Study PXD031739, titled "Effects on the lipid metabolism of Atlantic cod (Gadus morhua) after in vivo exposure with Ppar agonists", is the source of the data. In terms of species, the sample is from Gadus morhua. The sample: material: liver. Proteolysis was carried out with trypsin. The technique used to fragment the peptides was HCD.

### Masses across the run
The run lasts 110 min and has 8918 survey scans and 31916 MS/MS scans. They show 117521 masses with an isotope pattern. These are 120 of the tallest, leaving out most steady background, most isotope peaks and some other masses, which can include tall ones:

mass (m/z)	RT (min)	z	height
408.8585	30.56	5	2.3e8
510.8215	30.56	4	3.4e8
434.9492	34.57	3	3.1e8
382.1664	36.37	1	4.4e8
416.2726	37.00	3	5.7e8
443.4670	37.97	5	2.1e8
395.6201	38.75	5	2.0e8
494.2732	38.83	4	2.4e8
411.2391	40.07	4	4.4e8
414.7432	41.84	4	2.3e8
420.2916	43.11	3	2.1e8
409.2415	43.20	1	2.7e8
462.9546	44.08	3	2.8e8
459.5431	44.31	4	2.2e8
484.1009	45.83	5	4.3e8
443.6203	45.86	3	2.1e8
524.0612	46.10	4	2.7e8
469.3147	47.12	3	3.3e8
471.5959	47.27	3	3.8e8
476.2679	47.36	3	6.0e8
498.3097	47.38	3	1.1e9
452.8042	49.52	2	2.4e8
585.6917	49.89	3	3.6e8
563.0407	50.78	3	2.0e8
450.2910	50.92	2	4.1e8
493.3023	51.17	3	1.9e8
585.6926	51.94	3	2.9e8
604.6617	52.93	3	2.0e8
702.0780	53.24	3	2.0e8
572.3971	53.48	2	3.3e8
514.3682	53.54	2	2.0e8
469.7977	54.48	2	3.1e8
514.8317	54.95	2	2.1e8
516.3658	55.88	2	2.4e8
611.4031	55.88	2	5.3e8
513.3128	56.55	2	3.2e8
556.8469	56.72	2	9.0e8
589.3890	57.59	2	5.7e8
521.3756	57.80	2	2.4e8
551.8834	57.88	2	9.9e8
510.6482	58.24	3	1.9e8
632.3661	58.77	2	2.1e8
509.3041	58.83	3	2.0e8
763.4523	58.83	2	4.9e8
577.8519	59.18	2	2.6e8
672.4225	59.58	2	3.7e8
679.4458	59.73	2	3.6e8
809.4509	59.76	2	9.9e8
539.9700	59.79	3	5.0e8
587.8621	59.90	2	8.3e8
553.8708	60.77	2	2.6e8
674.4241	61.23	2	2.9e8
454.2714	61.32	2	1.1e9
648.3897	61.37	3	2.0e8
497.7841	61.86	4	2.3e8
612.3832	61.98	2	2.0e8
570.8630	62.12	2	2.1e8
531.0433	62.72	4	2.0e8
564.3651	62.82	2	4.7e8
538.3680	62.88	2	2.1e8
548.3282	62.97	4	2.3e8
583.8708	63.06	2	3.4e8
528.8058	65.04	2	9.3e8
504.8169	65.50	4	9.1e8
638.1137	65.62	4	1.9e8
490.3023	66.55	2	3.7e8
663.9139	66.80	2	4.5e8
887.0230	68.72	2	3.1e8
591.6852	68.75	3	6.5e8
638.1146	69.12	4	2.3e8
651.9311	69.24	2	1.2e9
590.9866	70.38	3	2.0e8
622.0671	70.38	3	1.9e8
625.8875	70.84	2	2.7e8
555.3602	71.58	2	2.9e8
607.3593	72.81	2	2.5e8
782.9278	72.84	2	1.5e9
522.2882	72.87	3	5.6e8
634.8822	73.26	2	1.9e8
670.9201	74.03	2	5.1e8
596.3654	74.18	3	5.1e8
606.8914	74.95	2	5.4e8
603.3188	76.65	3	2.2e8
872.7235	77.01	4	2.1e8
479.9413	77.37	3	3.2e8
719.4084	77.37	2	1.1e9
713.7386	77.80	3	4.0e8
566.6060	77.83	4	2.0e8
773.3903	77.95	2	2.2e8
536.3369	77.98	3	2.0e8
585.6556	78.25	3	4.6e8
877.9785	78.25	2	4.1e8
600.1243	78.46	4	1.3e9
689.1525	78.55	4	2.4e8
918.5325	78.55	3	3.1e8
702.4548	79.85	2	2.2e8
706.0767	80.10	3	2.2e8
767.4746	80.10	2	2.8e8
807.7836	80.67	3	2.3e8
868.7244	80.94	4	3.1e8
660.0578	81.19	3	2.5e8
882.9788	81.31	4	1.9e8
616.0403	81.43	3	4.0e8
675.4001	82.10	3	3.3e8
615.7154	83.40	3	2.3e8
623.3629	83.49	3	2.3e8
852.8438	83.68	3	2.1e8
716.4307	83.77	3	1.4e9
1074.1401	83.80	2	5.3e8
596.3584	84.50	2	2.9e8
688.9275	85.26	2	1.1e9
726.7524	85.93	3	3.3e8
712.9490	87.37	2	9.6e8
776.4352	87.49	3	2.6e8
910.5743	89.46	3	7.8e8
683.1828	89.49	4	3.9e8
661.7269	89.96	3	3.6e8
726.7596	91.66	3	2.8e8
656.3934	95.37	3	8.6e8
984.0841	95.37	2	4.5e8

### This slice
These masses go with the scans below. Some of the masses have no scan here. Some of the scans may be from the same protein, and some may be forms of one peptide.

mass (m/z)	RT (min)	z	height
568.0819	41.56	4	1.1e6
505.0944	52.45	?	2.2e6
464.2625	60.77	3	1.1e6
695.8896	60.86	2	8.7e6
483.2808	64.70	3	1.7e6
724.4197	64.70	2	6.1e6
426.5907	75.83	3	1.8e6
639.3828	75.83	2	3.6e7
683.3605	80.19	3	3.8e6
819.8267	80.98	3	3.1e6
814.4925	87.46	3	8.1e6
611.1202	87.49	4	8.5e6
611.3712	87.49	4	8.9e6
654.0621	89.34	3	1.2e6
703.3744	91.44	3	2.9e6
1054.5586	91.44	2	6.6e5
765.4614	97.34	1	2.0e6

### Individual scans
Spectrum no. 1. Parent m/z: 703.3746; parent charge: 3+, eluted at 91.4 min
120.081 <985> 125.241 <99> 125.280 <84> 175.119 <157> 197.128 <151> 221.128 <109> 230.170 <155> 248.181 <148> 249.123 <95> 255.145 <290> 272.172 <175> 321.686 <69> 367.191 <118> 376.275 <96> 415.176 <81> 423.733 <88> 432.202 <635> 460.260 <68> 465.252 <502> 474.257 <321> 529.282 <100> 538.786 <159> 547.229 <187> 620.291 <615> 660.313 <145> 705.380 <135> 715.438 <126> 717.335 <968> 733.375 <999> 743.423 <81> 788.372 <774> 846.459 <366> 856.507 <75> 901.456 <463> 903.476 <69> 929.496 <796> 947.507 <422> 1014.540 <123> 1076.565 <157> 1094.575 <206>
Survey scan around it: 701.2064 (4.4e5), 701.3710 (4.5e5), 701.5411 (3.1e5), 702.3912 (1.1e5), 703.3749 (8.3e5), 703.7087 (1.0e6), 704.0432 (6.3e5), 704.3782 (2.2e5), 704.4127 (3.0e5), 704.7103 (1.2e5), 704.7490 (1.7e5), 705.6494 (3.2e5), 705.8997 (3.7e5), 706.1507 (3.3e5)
Ranked matches:
  [TMT6plex]-ETC[Carbamidomethyl]LITFLLAGIDC[Carbamidomethyl]PR (99%)
Source protein: Staphylococcal nuclease domain-containing protein (A0A8C5FPX9)
Fragment ions:
120.081 <985> [imm F] 125.241 <99> [?] 125.280 <84> [?] 175.119 <157> [y1] 197.128 <151> [?] 221.128 <109> [TF-CO internal] 230.170 <155> [cleaved tag] 248.181 <148> [?] 249.123 <95> [TF internal] 255.145 <290> [y2-NH3] 272.172 <175> [y2] 321.686 <69> [?] 367.191 <118> [?] 376.275 <96> [?] 415.176 <81> [y3-NH3] 423.733 <88> [?] 432.202 <635> [y3] 460.260 <68> [b2] 465.252 <502> [?] 474.257 <321> [?] 529.282 <100> [?] 538.786 <159> [?] 547.229 <187> [y4] 620.291 <615> [b3] 660.313 <145> [y5] 705.380 <135> [a4] 715.438 <126> [?] 717.335 <968> [y6] 733.375 <999> [b4] 743.423 <81> [?] 788.372 <774> [y7] 846.459 <366> [b5] 856.507 <75> [?] 901.456 <463> [y8] 903.476 <69> [?] 929.496 <796> [b6-H2O] 947.507 <422> [b6] 1014.540 <123> [y9] 1076.565 <157> [b7-H2O] 1094.575 <206> [b7]

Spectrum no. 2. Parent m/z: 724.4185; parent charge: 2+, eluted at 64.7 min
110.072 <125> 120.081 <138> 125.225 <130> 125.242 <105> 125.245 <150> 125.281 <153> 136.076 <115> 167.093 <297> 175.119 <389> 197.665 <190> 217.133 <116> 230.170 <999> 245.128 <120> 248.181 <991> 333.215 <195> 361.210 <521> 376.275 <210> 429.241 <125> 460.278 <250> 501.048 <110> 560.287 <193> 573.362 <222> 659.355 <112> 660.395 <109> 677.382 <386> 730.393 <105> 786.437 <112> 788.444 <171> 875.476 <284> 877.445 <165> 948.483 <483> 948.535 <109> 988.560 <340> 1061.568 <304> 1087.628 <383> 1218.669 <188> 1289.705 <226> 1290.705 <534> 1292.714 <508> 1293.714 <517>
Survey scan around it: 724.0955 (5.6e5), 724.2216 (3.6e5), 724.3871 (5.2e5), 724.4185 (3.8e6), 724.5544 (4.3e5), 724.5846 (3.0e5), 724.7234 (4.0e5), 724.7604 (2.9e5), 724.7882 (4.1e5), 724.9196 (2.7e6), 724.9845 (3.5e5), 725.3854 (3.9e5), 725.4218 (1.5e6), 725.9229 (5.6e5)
Ranked matches:
  [TMT6plex]-MVLSGC[Carbamidomethyl]AIIVR (99%)
Source protein: Staphylococcal nuclease domain-containing protein (A0A8C5FPX9)
Fragment ions:
110.072 <125> [?] 120.081 <138> [?] 125.225 <130> [?] 125.242 <105> [?] 125.245 <150> [?] 125.281 <153> [?] 136.076 <115> [?] 167.093 <297> [?] 175.119 <389> [y1] 197.665 <190> [?] 217.133 <116> [?] 230.170 <999> [cleaved tag] 245.128 <120> [?] 248.181 <991> [?] 333.215 <195> [a1] 361.210 <521> [b1] 376.275 <210> [?] 429.241 <125> [y8-H2O 2+] 460.278 <250> [b2] 501.048 <110> [?] 560.287 <193> [?] 573.362 <222> [b3] 659.355 <112> [?] 660.395 <109> [b4] 677.382 <386> [?] 730.393 <105> [?] 786.437 <112> [?] 788.444 <171> [y7] 875.476 <284> [y8] 877.445 <165> [b6] 948.483 <483> [b7] 948.535 <109> [?] 988.560 <340> [y9] 1061.568 <304> [b8] 1087.628 <383> [y10] 1218.669 <188> [?] 1289.705 <226> [?] 1290.705 <534> [?] 1292.714 <508> [?] 1293.714 <517> [?]

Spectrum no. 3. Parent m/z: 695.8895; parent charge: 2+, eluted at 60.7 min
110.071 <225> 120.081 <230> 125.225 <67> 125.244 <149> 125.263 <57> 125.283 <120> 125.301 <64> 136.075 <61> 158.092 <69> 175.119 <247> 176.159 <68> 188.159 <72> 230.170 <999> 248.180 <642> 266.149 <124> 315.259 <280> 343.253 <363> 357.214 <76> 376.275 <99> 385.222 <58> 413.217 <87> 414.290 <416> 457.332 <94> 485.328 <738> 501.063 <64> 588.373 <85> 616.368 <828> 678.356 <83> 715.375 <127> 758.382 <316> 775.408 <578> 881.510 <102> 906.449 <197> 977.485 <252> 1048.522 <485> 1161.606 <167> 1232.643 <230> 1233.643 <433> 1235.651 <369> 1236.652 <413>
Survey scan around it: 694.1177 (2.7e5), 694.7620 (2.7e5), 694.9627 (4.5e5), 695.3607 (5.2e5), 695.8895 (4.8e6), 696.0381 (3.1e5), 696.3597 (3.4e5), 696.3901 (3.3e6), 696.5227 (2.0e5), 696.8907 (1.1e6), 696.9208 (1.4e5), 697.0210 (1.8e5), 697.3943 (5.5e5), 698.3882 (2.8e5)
Ranked matches:
  [TMT6plex]-LAAMPPAFSTR (99%)
Source protein: Staphylococcal nuclease domain-containing protein (A0A8C5FPX9)
Fragment ions:
110.071 <225> [?] 120.081 <230> [imm F] 125.225 <67> [?] 125.244 <149> [?] 125.263 <57> [?] 125.283 <120> [?] 125.301 <64> [?] 136.075 <61> [?] 158.092 <69> [y1-NH3] 175.119 <247> [y1] 176.159 <68> [?] 188.159 <72> [?] 230.170 <999> [cleaved tag] 248.180 <642> [?] 266.149 <124> [PPA internal] 315.259 <280> [a1] 343.253 <363> [b1] 357.214 <76> [?] 376.275 <99> [?] 385.222 <58> [?] 413.217 <87> [PPAF internal] 414.290 <416> [b2] 457.332 <94> [a3] 485.328 <738> [b3] 501.063 <64> [?] 588.373 <85> [a4] 616.368 <828> [b4] 678.356 <83> [y6] 715.375 <127> [?] 758.382 <316> [y7-NH3] 775.408 <578> [y7] 881.510 <102> [b7] 906.449 <197> [y8] 977.485 <252> [y9] 1048.522 <485> [y10] 1161.606 <167> [?] 1232.643 <230> [?] 1233.643 <433> [?] 1235.651 <369> [?] 1236.652 <413> [?]

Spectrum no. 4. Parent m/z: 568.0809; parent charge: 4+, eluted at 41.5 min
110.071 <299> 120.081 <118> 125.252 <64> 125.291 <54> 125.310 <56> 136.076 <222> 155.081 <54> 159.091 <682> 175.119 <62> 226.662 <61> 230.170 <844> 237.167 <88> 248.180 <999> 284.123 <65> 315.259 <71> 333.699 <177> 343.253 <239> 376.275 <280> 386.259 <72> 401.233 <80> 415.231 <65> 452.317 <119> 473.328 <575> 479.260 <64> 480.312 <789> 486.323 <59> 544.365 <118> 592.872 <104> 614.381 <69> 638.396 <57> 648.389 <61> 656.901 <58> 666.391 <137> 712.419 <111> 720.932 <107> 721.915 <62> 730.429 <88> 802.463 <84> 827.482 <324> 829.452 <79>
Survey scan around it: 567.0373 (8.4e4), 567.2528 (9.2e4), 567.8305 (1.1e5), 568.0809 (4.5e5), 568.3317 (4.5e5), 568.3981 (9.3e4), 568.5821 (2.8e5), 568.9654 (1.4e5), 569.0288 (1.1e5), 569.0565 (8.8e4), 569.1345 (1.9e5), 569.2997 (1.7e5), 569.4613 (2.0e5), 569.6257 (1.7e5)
Ranked matches:
  [TMT6plex]-LHWYQQK[TMT6plex]PGEAPK[TMT6plex] (99%)
Source protein: Ig-like domain-containing protein (A0A8C5FQG6)
Fragment ions:
110.071 <299> [imm H] 120.081 <118> [?] 125.252 <64> [?] 125.291 <54> [?] 125.310 <56> [?] 136.076 <222> [imm Y] 155.081 <54> [PG internal] 159.091 <682> [imm W] 175.119 <62> [?] 226.662 <61> [?] 230.170 <844> [cleaved tag] 237.167 <88> [y2 2+] 248.180 <999> [?] 284.123 <65> [PGE internal] 315.259 <71> [a1] 333.699 <177> [b3 2+] 343.253 <239> [b1] 376.275 <280> [y1] 386.259 <72> [?] 401.233 <80> [?] 415.231 <65> [b4 2+] 452.317 <119> [a2] 473.328 <575> [y2] 479.260 <64> [b5 2+] 480.312 <789> [b2] 486.323 <59> [QK[TMT6plex] internal] 544.365 <118> [y3] 592.872 <104> [y7 2+] 614.381 <69> [QQK[TMT6plex] internal] 638.396 <57> [a3] 648.389 <61> [?] 656.901 <58> [y8 2+] 666.391 <137> [b3] 712.419 <111> [y5-H2O] 720.932 <107> [y9 2+] 721.915 <62> [b7 2+] 730.429 <88> [y5] 802.463 <84> [y10 2+] 827.482 <324> [y6] 829.452 <79> [b4]

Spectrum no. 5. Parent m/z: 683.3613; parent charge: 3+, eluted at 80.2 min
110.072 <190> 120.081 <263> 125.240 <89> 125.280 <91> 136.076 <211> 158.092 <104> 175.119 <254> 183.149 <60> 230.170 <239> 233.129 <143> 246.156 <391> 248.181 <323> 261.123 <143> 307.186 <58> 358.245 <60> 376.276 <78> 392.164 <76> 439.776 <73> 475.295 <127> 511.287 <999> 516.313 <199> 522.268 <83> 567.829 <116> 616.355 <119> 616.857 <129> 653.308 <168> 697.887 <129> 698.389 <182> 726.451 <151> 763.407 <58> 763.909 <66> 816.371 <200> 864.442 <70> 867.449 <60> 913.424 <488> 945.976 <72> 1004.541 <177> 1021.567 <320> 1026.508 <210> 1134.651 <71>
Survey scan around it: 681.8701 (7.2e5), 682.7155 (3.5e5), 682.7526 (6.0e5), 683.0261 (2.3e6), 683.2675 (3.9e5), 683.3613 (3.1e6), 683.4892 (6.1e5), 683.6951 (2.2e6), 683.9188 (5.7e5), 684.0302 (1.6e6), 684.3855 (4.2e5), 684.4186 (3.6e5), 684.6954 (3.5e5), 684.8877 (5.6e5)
Ranked matches:
  [TMT6plex]-FRPLYDIPYMFEAR selected as M+1 (99%)
Source protein: Staphylococcal nuclease domain-containing protein (A0A8C5FPX9)
Fragment ions:
110.072 <190> [?] 120.081 <263> [imm F] 125.240 <89> [?] 125.280 <91> [?] 136.076 <211> [imm Y] 158.092 <104> [y1-NH3] 175.119 <254> [y1] 183.149 <60> [?] 230.170 <239> [cleaved tag] 233.129 <143> [PY-CO internal] 246.156 <391> [y2] 248.181 <323> [?] 261.123 <143> [PY internal] 307.186 <58> [b3-NH3 2+] 358.245 <60> [?] 376.276 <78> [?] 392.164 <76> [PYM internal] 439.776 <73> [?] 475.295 <127> [?] 511.287 <999> [b6 2+] 516.313 <199> [b2-NH3] 522.268 <83> [y4] 567.829 <116> [b7 2+] 616.355 <119> [b8 2+] 616.857 <129> [b8 2+ M+1] 653.308 <168> [y5] 697.887 <129> [b9 2+] 698.389 <182> [b9 2+ M+1] 726.451 <151> [b4-NH3] 763.407 <58> [b10 2+] 763.909 <66> [b10 2+ M+1] 816.371 <200> [y6] 864.442 <70> [?] 867.449 <60> [?] 913.424 <488> [y7] 945.976 <72> [?] 1004.541 <177> [b6-NH3] 1021.567 <320> [b6] 1026.508 <210> [y8] 1134.651 <71> [b7]

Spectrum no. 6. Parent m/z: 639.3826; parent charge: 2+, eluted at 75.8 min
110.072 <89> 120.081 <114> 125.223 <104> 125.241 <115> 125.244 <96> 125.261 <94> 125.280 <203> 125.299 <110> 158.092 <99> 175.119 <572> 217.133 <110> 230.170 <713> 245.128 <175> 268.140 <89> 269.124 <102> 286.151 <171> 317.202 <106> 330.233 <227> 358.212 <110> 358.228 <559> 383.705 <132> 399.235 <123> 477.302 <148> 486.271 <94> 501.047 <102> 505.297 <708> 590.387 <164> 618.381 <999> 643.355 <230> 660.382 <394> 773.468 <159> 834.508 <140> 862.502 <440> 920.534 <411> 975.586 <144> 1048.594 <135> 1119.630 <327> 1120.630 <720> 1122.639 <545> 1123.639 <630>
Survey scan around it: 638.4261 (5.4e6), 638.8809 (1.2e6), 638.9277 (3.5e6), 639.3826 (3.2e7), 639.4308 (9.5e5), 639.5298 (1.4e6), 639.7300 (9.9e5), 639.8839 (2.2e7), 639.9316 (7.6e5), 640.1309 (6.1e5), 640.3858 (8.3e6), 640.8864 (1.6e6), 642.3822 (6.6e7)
Ranked matches:
  [TMT6plex]-QFLPFLQR (99%)
Source protein: Staphylococcal nuclease domain-containing protein (A0A8C5FPX9)
Fragment ions:
110.072 <89> [?] 120.081 <114> [imm F] 125.223 <104> [?] 125.241 <115> [?] 125.244 <96> [?] 125.261 <94> [?] 125.280 <203> [?] 125.299 <110> [?] 158.092 <99> [y1-NH3] 175.119 <572> [y1] 217.133 <110> [PF-CO internal] 230.170 <713> [cleaved tag] 245.128 <175> [PF internal] 268.140 <89> [?] 269.124 <102> [?] 286.151 <171> [y2-NH3] 317.202 <106> [?] 330.233 <227> [a1] 358.212 <110> [FLP internal] 358.228 <559> [b1] 383.705 <132> [?] 399.235 <123> [y3-NH3] 477.302 <148> [a2] 486.271 <94> [PFLQ internal] 501.047 <102> [?] 505.297 <708> [b2] 590.387 <164> [a3] 618.381 <999> [b3] 643.355 <230> [y5-NH3] 660.382 <394> [y5] 773.468 <159> [y6] 834.508 <140> [a5] 862.502 <440> [b5] 920.534 <411> [y7] 975.586 <144> [b6] 1048.594 <135> [?] 1119.630 <327> [?] 1120.630 <720> [?] 1122.639 <545> [?] 1123.639 <630> [?]

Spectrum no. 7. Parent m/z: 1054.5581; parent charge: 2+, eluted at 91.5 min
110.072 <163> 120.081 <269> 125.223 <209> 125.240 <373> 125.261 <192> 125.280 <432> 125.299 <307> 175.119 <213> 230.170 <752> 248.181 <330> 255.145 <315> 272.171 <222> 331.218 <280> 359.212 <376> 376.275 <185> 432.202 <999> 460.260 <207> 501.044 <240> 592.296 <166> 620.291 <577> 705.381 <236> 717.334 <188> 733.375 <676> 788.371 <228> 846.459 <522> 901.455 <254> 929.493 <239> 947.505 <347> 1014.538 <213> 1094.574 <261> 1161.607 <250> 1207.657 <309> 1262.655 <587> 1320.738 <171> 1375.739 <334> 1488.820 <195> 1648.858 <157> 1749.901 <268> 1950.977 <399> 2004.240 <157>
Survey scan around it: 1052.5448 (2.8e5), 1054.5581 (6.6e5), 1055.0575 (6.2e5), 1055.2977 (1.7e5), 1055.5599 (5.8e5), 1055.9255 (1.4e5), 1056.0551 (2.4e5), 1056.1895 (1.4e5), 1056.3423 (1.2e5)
Same neutral mass as scan 1, at another charge and at about the same time. The peaks in common include scan 1's b7, y1, y2, y3, y6, y7, y8 and y9.
Ranked matches:
  [TMT6plex]-ETC[Carbamidomethyl]LITFLLAGIDC[Carbamidomethyl]PR (99%)
Source protein: Staphylococcal nuclease domain-containing protein (A0A8C5FPX9)
Fragment ions:
110.072 <163> [?] 120.081 <269> [imm F] 125.223 <209> [?] 125.240 <373> [?] 125.261 <192> [?] 125.280 <432> [?] 125.299 <307> [?] 175.119 <213> [y1] 230.170 <752> [cleaved tag] 248.181 <330> [?] 255.145 <315> [y2-NH3] 272.171 <222> [y2] 331.218 <280> [a1] 359.212 <376> [b1] 376.275 <185> [?] 432.202 <999> [y3] 460.260 <207> [b2] 501.044 <240> [?] 592.296 <166> [a3] 620.291 <577> [b3] 705.381 <236> [a4] 717.334 <188> [y6] 733.375 <676> [b4] 788.371 <228> [y7] 846.459 <522> [b5] 901.455 <254> [y8] 929.493 <239> [b6-H2O] 947.505 <347> [b6] 1014.538 <213> [y9] 1094.574 <261> [b7] 1161.607 <250> [y10] 1207.657 <309> [b8] 1262.655 <587> [y11] 1320.738 <171> [b9] 1375.739 <334> [y12] 1488.820 <195> [y13] 1648.858 <157> [y14] 1749.901 <268> [y15] 1950.977 <399> [?] 2004.240 <157> [?]

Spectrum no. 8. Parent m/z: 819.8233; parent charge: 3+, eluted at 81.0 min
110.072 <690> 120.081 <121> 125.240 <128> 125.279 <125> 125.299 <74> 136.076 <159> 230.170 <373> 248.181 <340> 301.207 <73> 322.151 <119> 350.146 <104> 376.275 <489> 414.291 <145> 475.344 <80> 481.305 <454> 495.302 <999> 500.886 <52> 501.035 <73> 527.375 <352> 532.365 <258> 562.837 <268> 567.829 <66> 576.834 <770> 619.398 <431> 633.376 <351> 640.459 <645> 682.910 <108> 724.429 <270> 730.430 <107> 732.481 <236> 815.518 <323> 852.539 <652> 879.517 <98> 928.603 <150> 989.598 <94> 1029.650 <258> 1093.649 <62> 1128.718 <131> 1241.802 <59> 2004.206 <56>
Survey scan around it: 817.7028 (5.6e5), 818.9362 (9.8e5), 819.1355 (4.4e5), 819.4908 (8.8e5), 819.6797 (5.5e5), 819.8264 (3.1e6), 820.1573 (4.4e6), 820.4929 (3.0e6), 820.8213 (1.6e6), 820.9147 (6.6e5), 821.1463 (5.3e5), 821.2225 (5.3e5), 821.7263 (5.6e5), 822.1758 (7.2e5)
Ranked matches:
  [TMT6plex]-ALLLPDHYLVTIM[Oxidation]LSGVK[TMT6plex] (99%)
Source protein: Staphylococcal nuclease domain-containing protein (A0A8C5FPX9)
Fragment ions:
110.072 <690> [imm H] 120.081 <121> [?] 125.240 <128> [?] 125.279 <125> [?] 125.299 <74> [?] 136.076 <159> [imm Y] 230.170 <373> [cleaved tag] 248.181 <340> [?] 301.207 <73> [b1] 322.151 <119> [?] 350.146 <104> [PDH internal] 376.275 <489> [y1] 414.291 <145> [b2] 475.344 <80> [y2] 481.305 <454> [?] 495.302 <999> [b7 2+] 500.886 <52> [?] 501.035 <73> [?] 527.375 <352> [b3] 532.365 <258> [y3] 562.837 <268> [?] 567.829 <66> [b8-H2O 2+] 576.834 <770> [b8 2+] 619.398 <431> [y4] 633.376 <351> [b9 2+] 640.459 <645> [b4] 682.910 <108> [b10 2+] 724.429 <270> [b11-H2O 2+] 730.430 <107> [?] 732.481 <236> [y5] 815.518 <323> [y6-CH4SO] 852.539 <652> [b6] 879.517 <98> [y6] 928.603 <150> [y7-CH4SO] 989.598 <94> [b7] 1029.650 <258> [y8-CH4SO] 1093.649 <62> [y8] 1128.718 <131> [y9-CH4SO] 1241.802 <59> [y10-CH4SO] 2004.206 <56> [?]

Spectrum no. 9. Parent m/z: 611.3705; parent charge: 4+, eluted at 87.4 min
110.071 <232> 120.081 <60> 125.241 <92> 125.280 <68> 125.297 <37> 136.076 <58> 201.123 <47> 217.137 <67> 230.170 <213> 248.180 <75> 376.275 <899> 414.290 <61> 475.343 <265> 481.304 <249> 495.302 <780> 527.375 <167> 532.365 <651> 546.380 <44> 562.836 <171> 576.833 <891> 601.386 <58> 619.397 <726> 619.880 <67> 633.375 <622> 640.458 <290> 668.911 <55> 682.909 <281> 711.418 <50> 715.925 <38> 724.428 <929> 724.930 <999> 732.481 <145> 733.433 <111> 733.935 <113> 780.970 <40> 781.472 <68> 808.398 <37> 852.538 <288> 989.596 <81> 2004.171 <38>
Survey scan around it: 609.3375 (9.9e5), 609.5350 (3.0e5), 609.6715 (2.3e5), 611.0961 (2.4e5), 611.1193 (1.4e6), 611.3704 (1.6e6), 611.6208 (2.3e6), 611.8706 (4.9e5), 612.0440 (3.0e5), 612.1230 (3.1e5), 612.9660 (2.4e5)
Ranked matches:
  [TMT6plex]-ALLLPDHYLVTIMLSGVK[TMT6plex] selected as M+1 (99%)
Source protein: Staphylococcal nuclease domain-containing protein (A0A8C5FPX9)
Fragment ions:
110.071 <232> [imm H] 120.081 <60> [?] 125.241 <92> [?] 125.280 <68> [?] 125.297 <37> [?] 136.076 <58> [imm Y] 201.123 <47> [VT internal] 217.137 <67> [?] 230.170 <213> [cleaved tag] 248.180 <75> [?] 376.275 <899> [y1] 414.290 <61> [b2] 475.343 <265> [y2] 481.304 <249> [?] 495.302 <780> [b7 2+] 527.375 <167> [b3] 532.365 <651> [y3] 546.380 <44> [?] 562.836 <171> [?] 576.833 <891> [b8 2+] 601.386 <58> [y4-H2O] 619.397 <726> [y4] 619.880 <67> [?] 633.375 <622> [b9 2+] 640.458 <290> [b4] 668.911 <55> [?] 682.909 <281> [b10 2+] 711.418 <50> [?] 715.925 <38> [?] 724.428 <929> [b11-H2O 2+] 724.930 <999> [b11-H2O 2+ M+1] 732.481 <145> [y5] 733.433 <111> [b11 2+] 733.935 <113> [b11 2+ M+1] 780.970 <40> [b12-H2O 2+] 781.472 <68> [b12-H2O 2+ M+1] 808.398 <37> [?] 852.538 <288> [b6] 989.596 <81> [b7] 2004.171 <38> [?]

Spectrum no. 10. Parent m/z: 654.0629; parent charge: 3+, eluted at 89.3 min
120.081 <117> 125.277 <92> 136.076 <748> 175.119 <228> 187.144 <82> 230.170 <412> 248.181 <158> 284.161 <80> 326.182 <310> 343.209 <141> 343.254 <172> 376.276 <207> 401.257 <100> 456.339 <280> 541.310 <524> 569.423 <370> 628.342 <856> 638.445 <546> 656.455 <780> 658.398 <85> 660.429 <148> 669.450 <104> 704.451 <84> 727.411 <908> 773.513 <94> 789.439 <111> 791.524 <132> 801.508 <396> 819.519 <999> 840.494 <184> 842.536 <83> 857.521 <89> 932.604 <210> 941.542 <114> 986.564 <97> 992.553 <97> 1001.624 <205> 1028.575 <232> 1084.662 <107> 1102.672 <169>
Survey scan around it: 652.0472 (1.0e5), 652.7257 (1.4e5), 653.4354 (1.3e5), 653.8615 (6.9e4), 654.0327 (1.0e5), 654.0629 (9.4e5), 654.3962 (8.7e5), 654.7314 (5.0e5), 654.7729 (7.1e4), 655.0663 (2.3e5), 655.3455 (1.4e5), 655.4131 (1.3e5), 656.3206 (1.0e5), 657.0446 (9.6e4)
Ranked matches:
  [TMT6plex]-LIISYISTLVSPTPAR (99%)
Source protein: Ig-like domain-containing protein (A0A8C5FQG6)
Fragment ions:
120.081 <117> [?] 125.277 <92> [?] 136.076 <748> [imm Y] 175.119 <228> [y1] 187.144 <82> [?] 230.170 <412> [cleaved tag] 248.181 <158> [?] 284.161 <80> [VSP internal] 326.182 <310> [y3-NH3] 343.209 <141> [y3] 343.254 <172> [b1] 376.276 <207> [?] 401.257 <100> [?] 456.339 <280> [b2] 541.310 <524> [y5] 569.423 <370> [b3] 628.342 <856> [y6] 638.445 <546> [b4-H2O] 656.455 <780> [b4] 658.398 <85> [?] 660.429 <148> [?] 669.450 <104> [?] 704.451 <84> [?] 727.411 <908> [y7] 773.513 <94> [?] 789.439 <111> [?] 791.524 <132> [a5] 801.508 <396> [b5-H2O] 819.519 <999> [b5] 840.494 <184> [y8] 842.536 <83> [?] 857.521 <89> [?] 932.604 <210> [b6] 941.542 <114> [y9] 986.564 <97> [?] 992.553 <97> [?] 1001.624 <205> [b7-H2O] 1028.575 <232> [y10] 1084.662 <107> [?] 1102.672 <169> [b8-H2O]

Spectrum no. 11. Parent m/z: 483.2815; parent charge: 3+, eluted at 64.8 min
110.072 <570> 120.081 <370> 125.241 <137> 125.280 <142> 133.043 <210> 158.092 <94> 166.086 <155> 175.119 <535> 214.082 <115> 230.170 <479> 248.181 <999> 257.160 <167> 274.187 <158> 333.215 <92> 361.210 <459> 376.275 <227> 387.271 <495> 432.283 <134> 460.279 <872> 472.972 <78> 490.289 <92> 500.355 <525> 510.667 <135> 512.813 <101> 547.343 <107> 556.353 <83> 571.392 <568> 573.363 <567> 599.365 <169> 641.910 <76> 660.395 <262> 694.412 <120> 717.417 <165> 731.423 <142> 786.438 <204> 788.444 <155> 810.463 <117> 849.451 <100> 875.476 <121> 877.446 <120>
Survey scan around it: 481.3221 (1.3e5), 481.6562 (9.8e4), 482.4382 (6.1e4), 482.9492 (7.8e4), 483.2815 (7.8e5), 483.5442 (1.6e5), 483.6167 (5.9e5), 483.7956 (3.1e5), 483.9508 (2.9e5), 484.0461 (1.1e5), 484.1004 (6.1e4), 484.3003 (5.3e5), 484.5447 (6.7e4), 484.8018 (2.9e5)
Same neutral mass as scan 2, in a different charge state and at about the same time. Recurring here: scan 2's b1, b2, b3, b4, b6, y1, y7 and y8.
Ranked matches:
  [TMT6plex]-MVLSGC[Carbamidomethyl]AIIVR (99%)
Source protein: Staphylococcal nuclease domain-containing protein (A0A8C5FPX9)
Fragment ions:
110.072 <570> [?] 120.081 <370> [?] 125.241 <137> [?] 125.280 <142> [?] 133.043 <210> [imm C(cam)] 158.092 <94> [y1-NH3] 166.086 <155> [?] 175.119 <535> [y1] 214.082 <115> [?] 230.170 <479> [cleaved tag] 248.181 <999> [?] 257.160 <167> [y2-NH3] 274.187 <158> [y2] 333.215 <92> [a1] 361.210 <459> [b1] 376.275 <227> [?] 387.271 <495> [y3] 432.283 <134> [a2] 460.279 <872> [b2] 472.972 <78> [?] 490.289 <92> [?] 500.355 <525> [y4] 510.667 <135> [?] 512.813 <101> [?] 547.343 <107> [?] 556.353 <83> [?] 571.392 <568> [y5] 573.363 <567> [b3] 599.365 <169> [?] 641.910 <76> [?] 660.395 <262> [b4] 694.412 <120> [?] 717.417 <165> [b5] 731.423 <142> [y6] 786.438 <204> [?] 788.444 <155> [y7] 810.463 <117> [?] 849.451 <100> [a6] 875.476 <121> [y8] 877.446 <120> [b6]

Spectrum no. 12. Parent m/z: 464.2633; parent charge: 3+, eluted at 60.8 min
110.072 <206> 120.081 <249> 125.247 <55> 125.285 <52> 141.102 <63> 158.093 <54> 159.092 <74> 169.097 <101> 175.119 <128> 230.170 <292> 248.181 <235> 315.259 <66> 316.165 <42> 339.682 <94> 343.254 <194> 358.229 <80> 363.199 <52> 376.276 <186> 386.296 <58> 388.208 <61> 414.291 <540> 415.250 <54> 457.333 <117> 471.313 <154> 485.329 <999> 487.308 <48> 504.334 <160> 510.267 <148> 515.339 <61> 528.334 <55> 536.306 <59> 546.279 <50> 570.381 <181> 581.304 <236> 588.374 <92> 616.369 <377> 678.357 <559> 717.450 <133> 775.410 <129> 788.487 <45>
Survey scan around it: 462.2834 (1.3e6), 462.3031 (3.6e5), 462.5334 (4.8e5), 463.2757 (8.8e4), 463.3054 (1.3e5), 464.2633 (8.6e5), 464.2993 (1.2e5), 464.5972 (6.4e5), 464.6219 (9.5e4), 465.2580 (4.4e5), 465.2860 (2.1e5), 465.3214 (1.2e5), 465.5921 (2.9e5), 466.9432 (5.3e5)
The same neutral mass as scan 3, in a different charge state and at about the same time. Recurring here: that scan's b1, b2, b3, b4, y1, y6 and y7.
Ranked matches:
  [TMT6plex]-LAAMPPAFSTR (99%)
Source protein: Staphylococcal nuclease domain-containing protein (A0A8C5FPX9)
Fragment ions:
110.072 <206> [?] 120.081 <249> [imm F] 125.247 <55> [?] 125.285 <52> [?] 141.102 <63> [PA-CO internal] 158.093 <54> [y1-NH3] 159.092 <74> [?] 169.097 <101> [PA internal] 175.119 <128> [y1] 230.170 <292> [cleaved tag] 248.181 <235> [?] 315.259 <66> [a1] 316.165 <42> [PAF internal] 339.682 <94> [y6 2+] 343.254 <194> [b1] 358.229 <80> [?] 363.199 <52> [y3] 376.276 <186> [?] 386.296 <58> [a2] 388.208 <61> [y7 2+] 414.291 <540> [b2] 415.250 <54> [?] 457.333 <117> [a3] 471.313 <154> [?] 485.329 <999> [b3] 487.308 <48> [?] 504.334 <160> [?] 510.267 <148> [y4] 515.339 <61> [?] 528.334 <55> [?] 536.306 <59> [?] 546.279 <50> [?] 570.381 <181> [?] 581.304 <236> [y5] 588.374 <92> [a4] 616.369 <377> [b4] 678.357 <559> [y6] 717.450 <133> [?] 775.410 <129> [y7] 788.487 <45> [?]

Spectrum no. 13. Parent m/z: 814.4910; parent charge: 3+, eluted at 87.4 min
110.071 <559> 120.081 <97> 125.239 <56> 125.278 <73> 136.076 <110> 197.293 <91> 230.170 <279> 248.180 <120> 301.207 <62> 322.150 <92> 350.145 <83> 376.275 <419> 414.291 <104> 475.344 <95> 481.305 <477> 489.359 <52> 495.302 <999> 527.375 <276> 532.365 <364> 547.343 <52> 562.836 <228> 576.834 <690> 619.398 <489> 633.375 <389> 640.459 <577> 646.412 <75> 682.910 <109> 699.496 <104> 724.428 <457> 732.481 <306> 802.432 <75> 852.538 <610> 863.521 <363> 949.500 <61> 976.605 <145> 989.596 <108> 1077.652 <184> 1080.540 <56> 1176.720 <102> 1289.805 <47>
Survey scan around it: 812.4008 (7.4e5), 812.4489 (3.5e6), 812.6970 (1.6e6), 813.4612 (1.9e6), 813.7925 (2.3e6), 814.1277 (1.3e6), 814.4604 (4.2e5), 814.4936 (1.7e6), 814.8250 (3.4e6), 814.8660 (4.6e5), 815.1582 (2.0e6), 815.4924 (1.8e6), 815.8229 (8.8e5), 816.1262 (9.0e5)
Compared with scan 8, this peptide measures about 16.00 Da lighter. Shared peaks include that scan's b8 2+, b9 2+, b10 2+, y1, y2, y3, y4 and y5. Shifted by that mass: that scan's y6 to 863.521, y8 to 1077.652.
Ranked matches:
  [TMT6plex]-ALLLPDHYLVTIMLSGVK[TMT6plex] (99%)
Source protein: Staphylococcal nuclease domain-containing protein (A0A8C5FPX9)
Fragment ions:
110.071 <559> [imm H] 120.081 <97> [?] 125.239 <56> [?] 125.278 <73> [?] 136.076 <110> [imm Y] 197.293 <91> [?] 230.170 <279> [cleaved tag] 248.180 <120> [?] 301.207 <62> [b1] 322.150 <92> [?] 350.145 <83> [PDH internal] 376.275 <419> [y1] 414.291 <104> [b2] 475.344 <95> [y2] 481.305 <477> [?] 489.359 <52> [?] 495.302 <999> [b7 2+] 527.375 <276> [b3] 532.365 <364> [y3] 547.343 <52> [?] 562.836 <228> [?] 576.834 <690> [b8 2+] 619.398 <489> [y4] 633.375 <389> [b9 2+] 640.459 <577> [b4] 646.412 <75> [?] 682.910 <109> [b10 2+] 699.496 <104> [?] 724.428 <457> [b11-H2O 2+] 732.481 <306> [y5] 802.432 <75> [?] 852.538 <610> [b6] 863.521 <363> [y6] 949.500 <61> [?] 976.605 <145> [y7] 989.596 <108> [b7] 1077.652 <184> [y8] 1080.540 <56> [?] 1176.720 <102> [y9] 1289.805 <47> [y10]

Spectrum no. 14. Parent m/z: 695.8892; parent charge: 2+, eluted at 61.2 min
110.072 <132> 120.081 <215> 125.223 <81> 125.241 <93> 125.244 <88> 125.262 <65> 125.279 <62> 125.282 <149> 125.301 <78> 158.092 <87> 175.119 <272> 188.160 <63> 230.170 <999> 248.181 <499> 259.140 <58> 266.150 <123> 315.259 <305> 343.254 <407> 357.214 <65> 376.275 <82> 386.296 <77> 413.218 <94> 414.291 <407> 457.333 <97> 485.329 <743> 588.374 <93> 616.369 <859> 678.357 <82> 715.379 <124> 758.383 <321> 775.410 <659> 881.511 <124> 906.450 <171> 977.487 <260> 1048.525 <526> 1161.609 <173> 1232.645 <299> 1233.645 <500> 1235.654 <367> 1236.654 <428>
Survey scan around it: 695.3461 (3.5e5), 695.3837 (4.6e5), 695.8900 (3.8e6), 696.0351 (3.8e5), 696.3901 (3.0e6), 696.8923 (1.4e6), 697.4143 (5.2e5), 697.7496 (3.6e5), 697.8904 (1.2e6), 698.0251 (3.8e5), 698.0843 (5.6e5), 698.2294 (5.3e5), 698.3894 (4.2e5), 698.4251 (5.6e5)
The same precursor as scan 3. Shared peaks include scan 3's b4, b7, y1, y6, y7, y8, y9 and y10.
Ranked matches:
  [TMT6plex]-LAAMPPAFSTR (99%)
Source protein: Staphylococcal nuclease domain-containing protein (A0A8C5FPX9)
Fragment ions:
110.072 <132> [?] 120.081 <215> [imm F] 125.223 <81> [?] 125.241 <93> [?] 125.244 <88> [?] 125.262 <65> [?] 125.279 <62> [?] 125.282 <149> [?] 125.301 <78> [?] 158.092 <87> [y1-NH3] 175.119 <272> [y1] 188.160 <63> [?] 230.170 <999> [cleaved tag] 248.181 <499> [?] 259.140 <58> [y2-NH3] 266.150 <123> [PPA internal] 315.259 <305> [a1] 343.254 <407> [b1] 357.214 <65> [?] 376.275 <82> [?] 386.296 <77> [a2] 413.218 <94> [PPAF internal] 414.291 <407> [b2] 457.333 <97> [a3] 485.329 <743> [b3] 588.374 <93> [a4] 616.369 <859> [b4] 678.357 <82> [y6] 715.379 <124> [?] 758.383 <321> [y7-NH3] 775.410 <659> [y7] 881.511 <124> [b7] 906.450 <171> [y8] 977.487 <260> [y9] 1048.525 <526> [y10] 1161.609 <173> [?] 1232.645 <299> [?] 1233.645 <500> [?] 1235.654 <367> [?] 1236.654 <428> [?]

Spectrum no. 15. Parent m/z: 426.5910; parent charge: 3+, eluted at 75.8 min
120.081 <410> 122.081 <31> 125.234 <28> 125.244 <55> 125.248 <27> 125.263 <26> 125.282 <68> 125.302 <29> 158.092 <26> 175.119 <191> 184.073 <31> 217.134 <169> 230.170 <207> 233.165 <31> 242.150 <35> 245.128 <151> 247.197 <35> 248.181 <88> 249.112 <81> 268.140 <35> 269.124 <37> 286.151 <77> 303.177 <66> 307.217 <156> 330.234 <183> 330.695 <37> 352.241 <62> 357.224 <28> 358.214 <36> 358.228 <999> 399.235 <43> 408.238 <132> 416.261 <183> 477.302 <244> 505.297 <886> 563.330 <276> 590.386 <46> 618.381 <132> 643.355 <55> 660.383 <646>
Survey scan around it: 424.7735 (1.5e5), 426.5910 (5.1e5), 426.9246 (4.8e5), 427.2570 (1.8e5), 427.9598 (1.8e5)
The same neutral mass as scan 6, in a different charge state and at about the same time. Shared peaks include that scan's b1, b2, b3, y1 and y5.
Ranked matches:
  [TMT6plex]-QFLPFLQR (99%)
Source protein: Staphylococcal nuclease domain-containing protein (A0A8C5FPX9)
Fragment ions:
120.081 <410> [imm F] 122.081 <31> [?] 125.234 <28> [?] 125.244 <55> [?] 125.248 <27> [?] 125.263 <26> [?] 125.282 <68> [?] 125.302 <29> [?] 158.092 <26> [y1-NH3] 175.119 <191> [y1] 184.073 <31> [?] 217.134 <169> [PF-CO internal] 230.170 <207> [cleaved tag] 233.165 <31> [?] 242.150 <35> [LQ internal] 245.128 <151> [PF internal] 247.197 <35> [?] 248.181 <88> [?] 249.112 <81> [?] 268.140 <35> [?] 269.124 <37> [?] 286.151 <77> [y2-NH3] 303.177 <66> [y2] 307.217 <156> [?] 330.234 <183> [a1] 330.695 <37> [y5 2+] 352.241 <62> [?] 357.224 <28> [?] 358.214 <36> [FLP internal] 358.228 <999> [b1] 399.235 <43> [y3-NH3] 408.238 <132> [?] 416.261 <183> [y3] 477.302 <244> [a2] 505.297 <886> [b2] 563.330 <276> [y4] 590.386 <46> [a3] 618.381 <132> [b3] 643.355 <55> [y5-NH3] 660.383 <646> [y5]

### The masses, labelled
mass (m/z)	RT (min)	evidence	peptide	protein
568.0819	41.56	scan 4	[TMT6plex]-LHWYQQK[TMT6plex]PGEAPK[TMT6plex]	Ig-like domain-containing protein (A0A8C5FQG6)
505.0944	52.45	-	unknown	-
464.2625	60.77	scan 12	[TMT6plex]-LAAMPPAFSTR	Staphylococcal nuclease domain-containing protein (A0A8C5FPX9)
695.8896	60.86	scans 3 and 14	[TMT6plex]-LAAMPPAFSTR	Staphylococcal nuclease domain-containing protein (A0A8C5FPX9)
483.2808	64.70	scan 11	[TMT6plex]-MVLSGC[Carbamidomethyl]AIIVR	Staphylococcal nuclease domain-containing protein (A0A8C5FPX9)
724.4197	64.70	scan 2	[TMT6plex]-MVLSGC[Carbamidomethyl]AIIVR	Staphylococcal nuclease domain-containing protein (A0A8C5FPX9)
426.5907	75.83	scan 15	[TMT6plex]-QFLPFLQR	Staphylococcal nuclease domain-containing protein (A0A8C5FPX9)
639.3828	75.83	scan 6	[TMT6plex]-QFLPFLQR	Staphylococcal nuclease domain-containing protein (A0A8C5FPX9)
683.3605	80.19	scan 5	[TMT6plex]-FRPLYDIPYMFEAR selected as M+1	Staphylococcal nuclease domain-containing protein (A0A8C5FPX9)
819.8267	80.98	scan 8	[TMT6plex]-ALLLPDHYLVTIM[Oxidation]LSGVK[TMT6plex]	Staphylococcal nuclease domain-containing protein (A0A8C5FPX9)
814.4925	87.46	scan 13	[TMT6plex]-ALLLPDHYLVTIMLSGVK[TMT6plex]	Staphylococcal nuclease domain-containing protein (A0A8C5FPX9)
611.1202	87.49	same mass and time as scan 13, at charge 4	[TMT6plex]-ALLLPDHYLVTIMLSGVK[TMT6plex]	Staphylococcal nuclease domain-containing protein (A0A8C5FPX9)
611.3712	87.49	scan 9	[TMT6plex]-ALLLPDHYLVTIMLSGVK[TMT6plex] selected as M+1	Staphylococcal nuclease domain-containing protein (A0A8C5FPX9)
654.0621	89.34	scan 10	[TMT6plex]-LIISYISTLVSPTPAR	Ig-like domain-containing protein (A0A8C5FQG6)
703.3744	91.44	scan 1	[TMT6plex]-ETC[Carbamidomethyl]LITFLLAGIDC[Carbamidomethyl]PR	Staphylococcal nuclease domain-containing protein (A0A8C5FPX9)
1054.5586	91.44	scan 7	[TMT6plex]-ETC[Carbamidomethyl]LITFLLAGIDC[Carbamidomethyl]PR	Staphylococcal nuclease domain-containing protein (A0A8C5FPX9)
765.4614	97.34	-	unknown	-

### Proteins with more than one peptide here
- Scans 1, 2, 3, 5, 6, 7, 8, 9, 11, 12, 13, 14 and 15: 6 peptides of Staphylococcal nuclease domain-containing protein (A0A8C5FPX9). These scans cover residues 105-115, 290-307, 471-484, 597-604, 628-643 and 795-805 of its 928 residues.
- Scans 4 and 10: 2 peptides of Ig-like domain-containing protein (A0A8C5FQG6). These scans cover residues 87-115 of its 162 residues.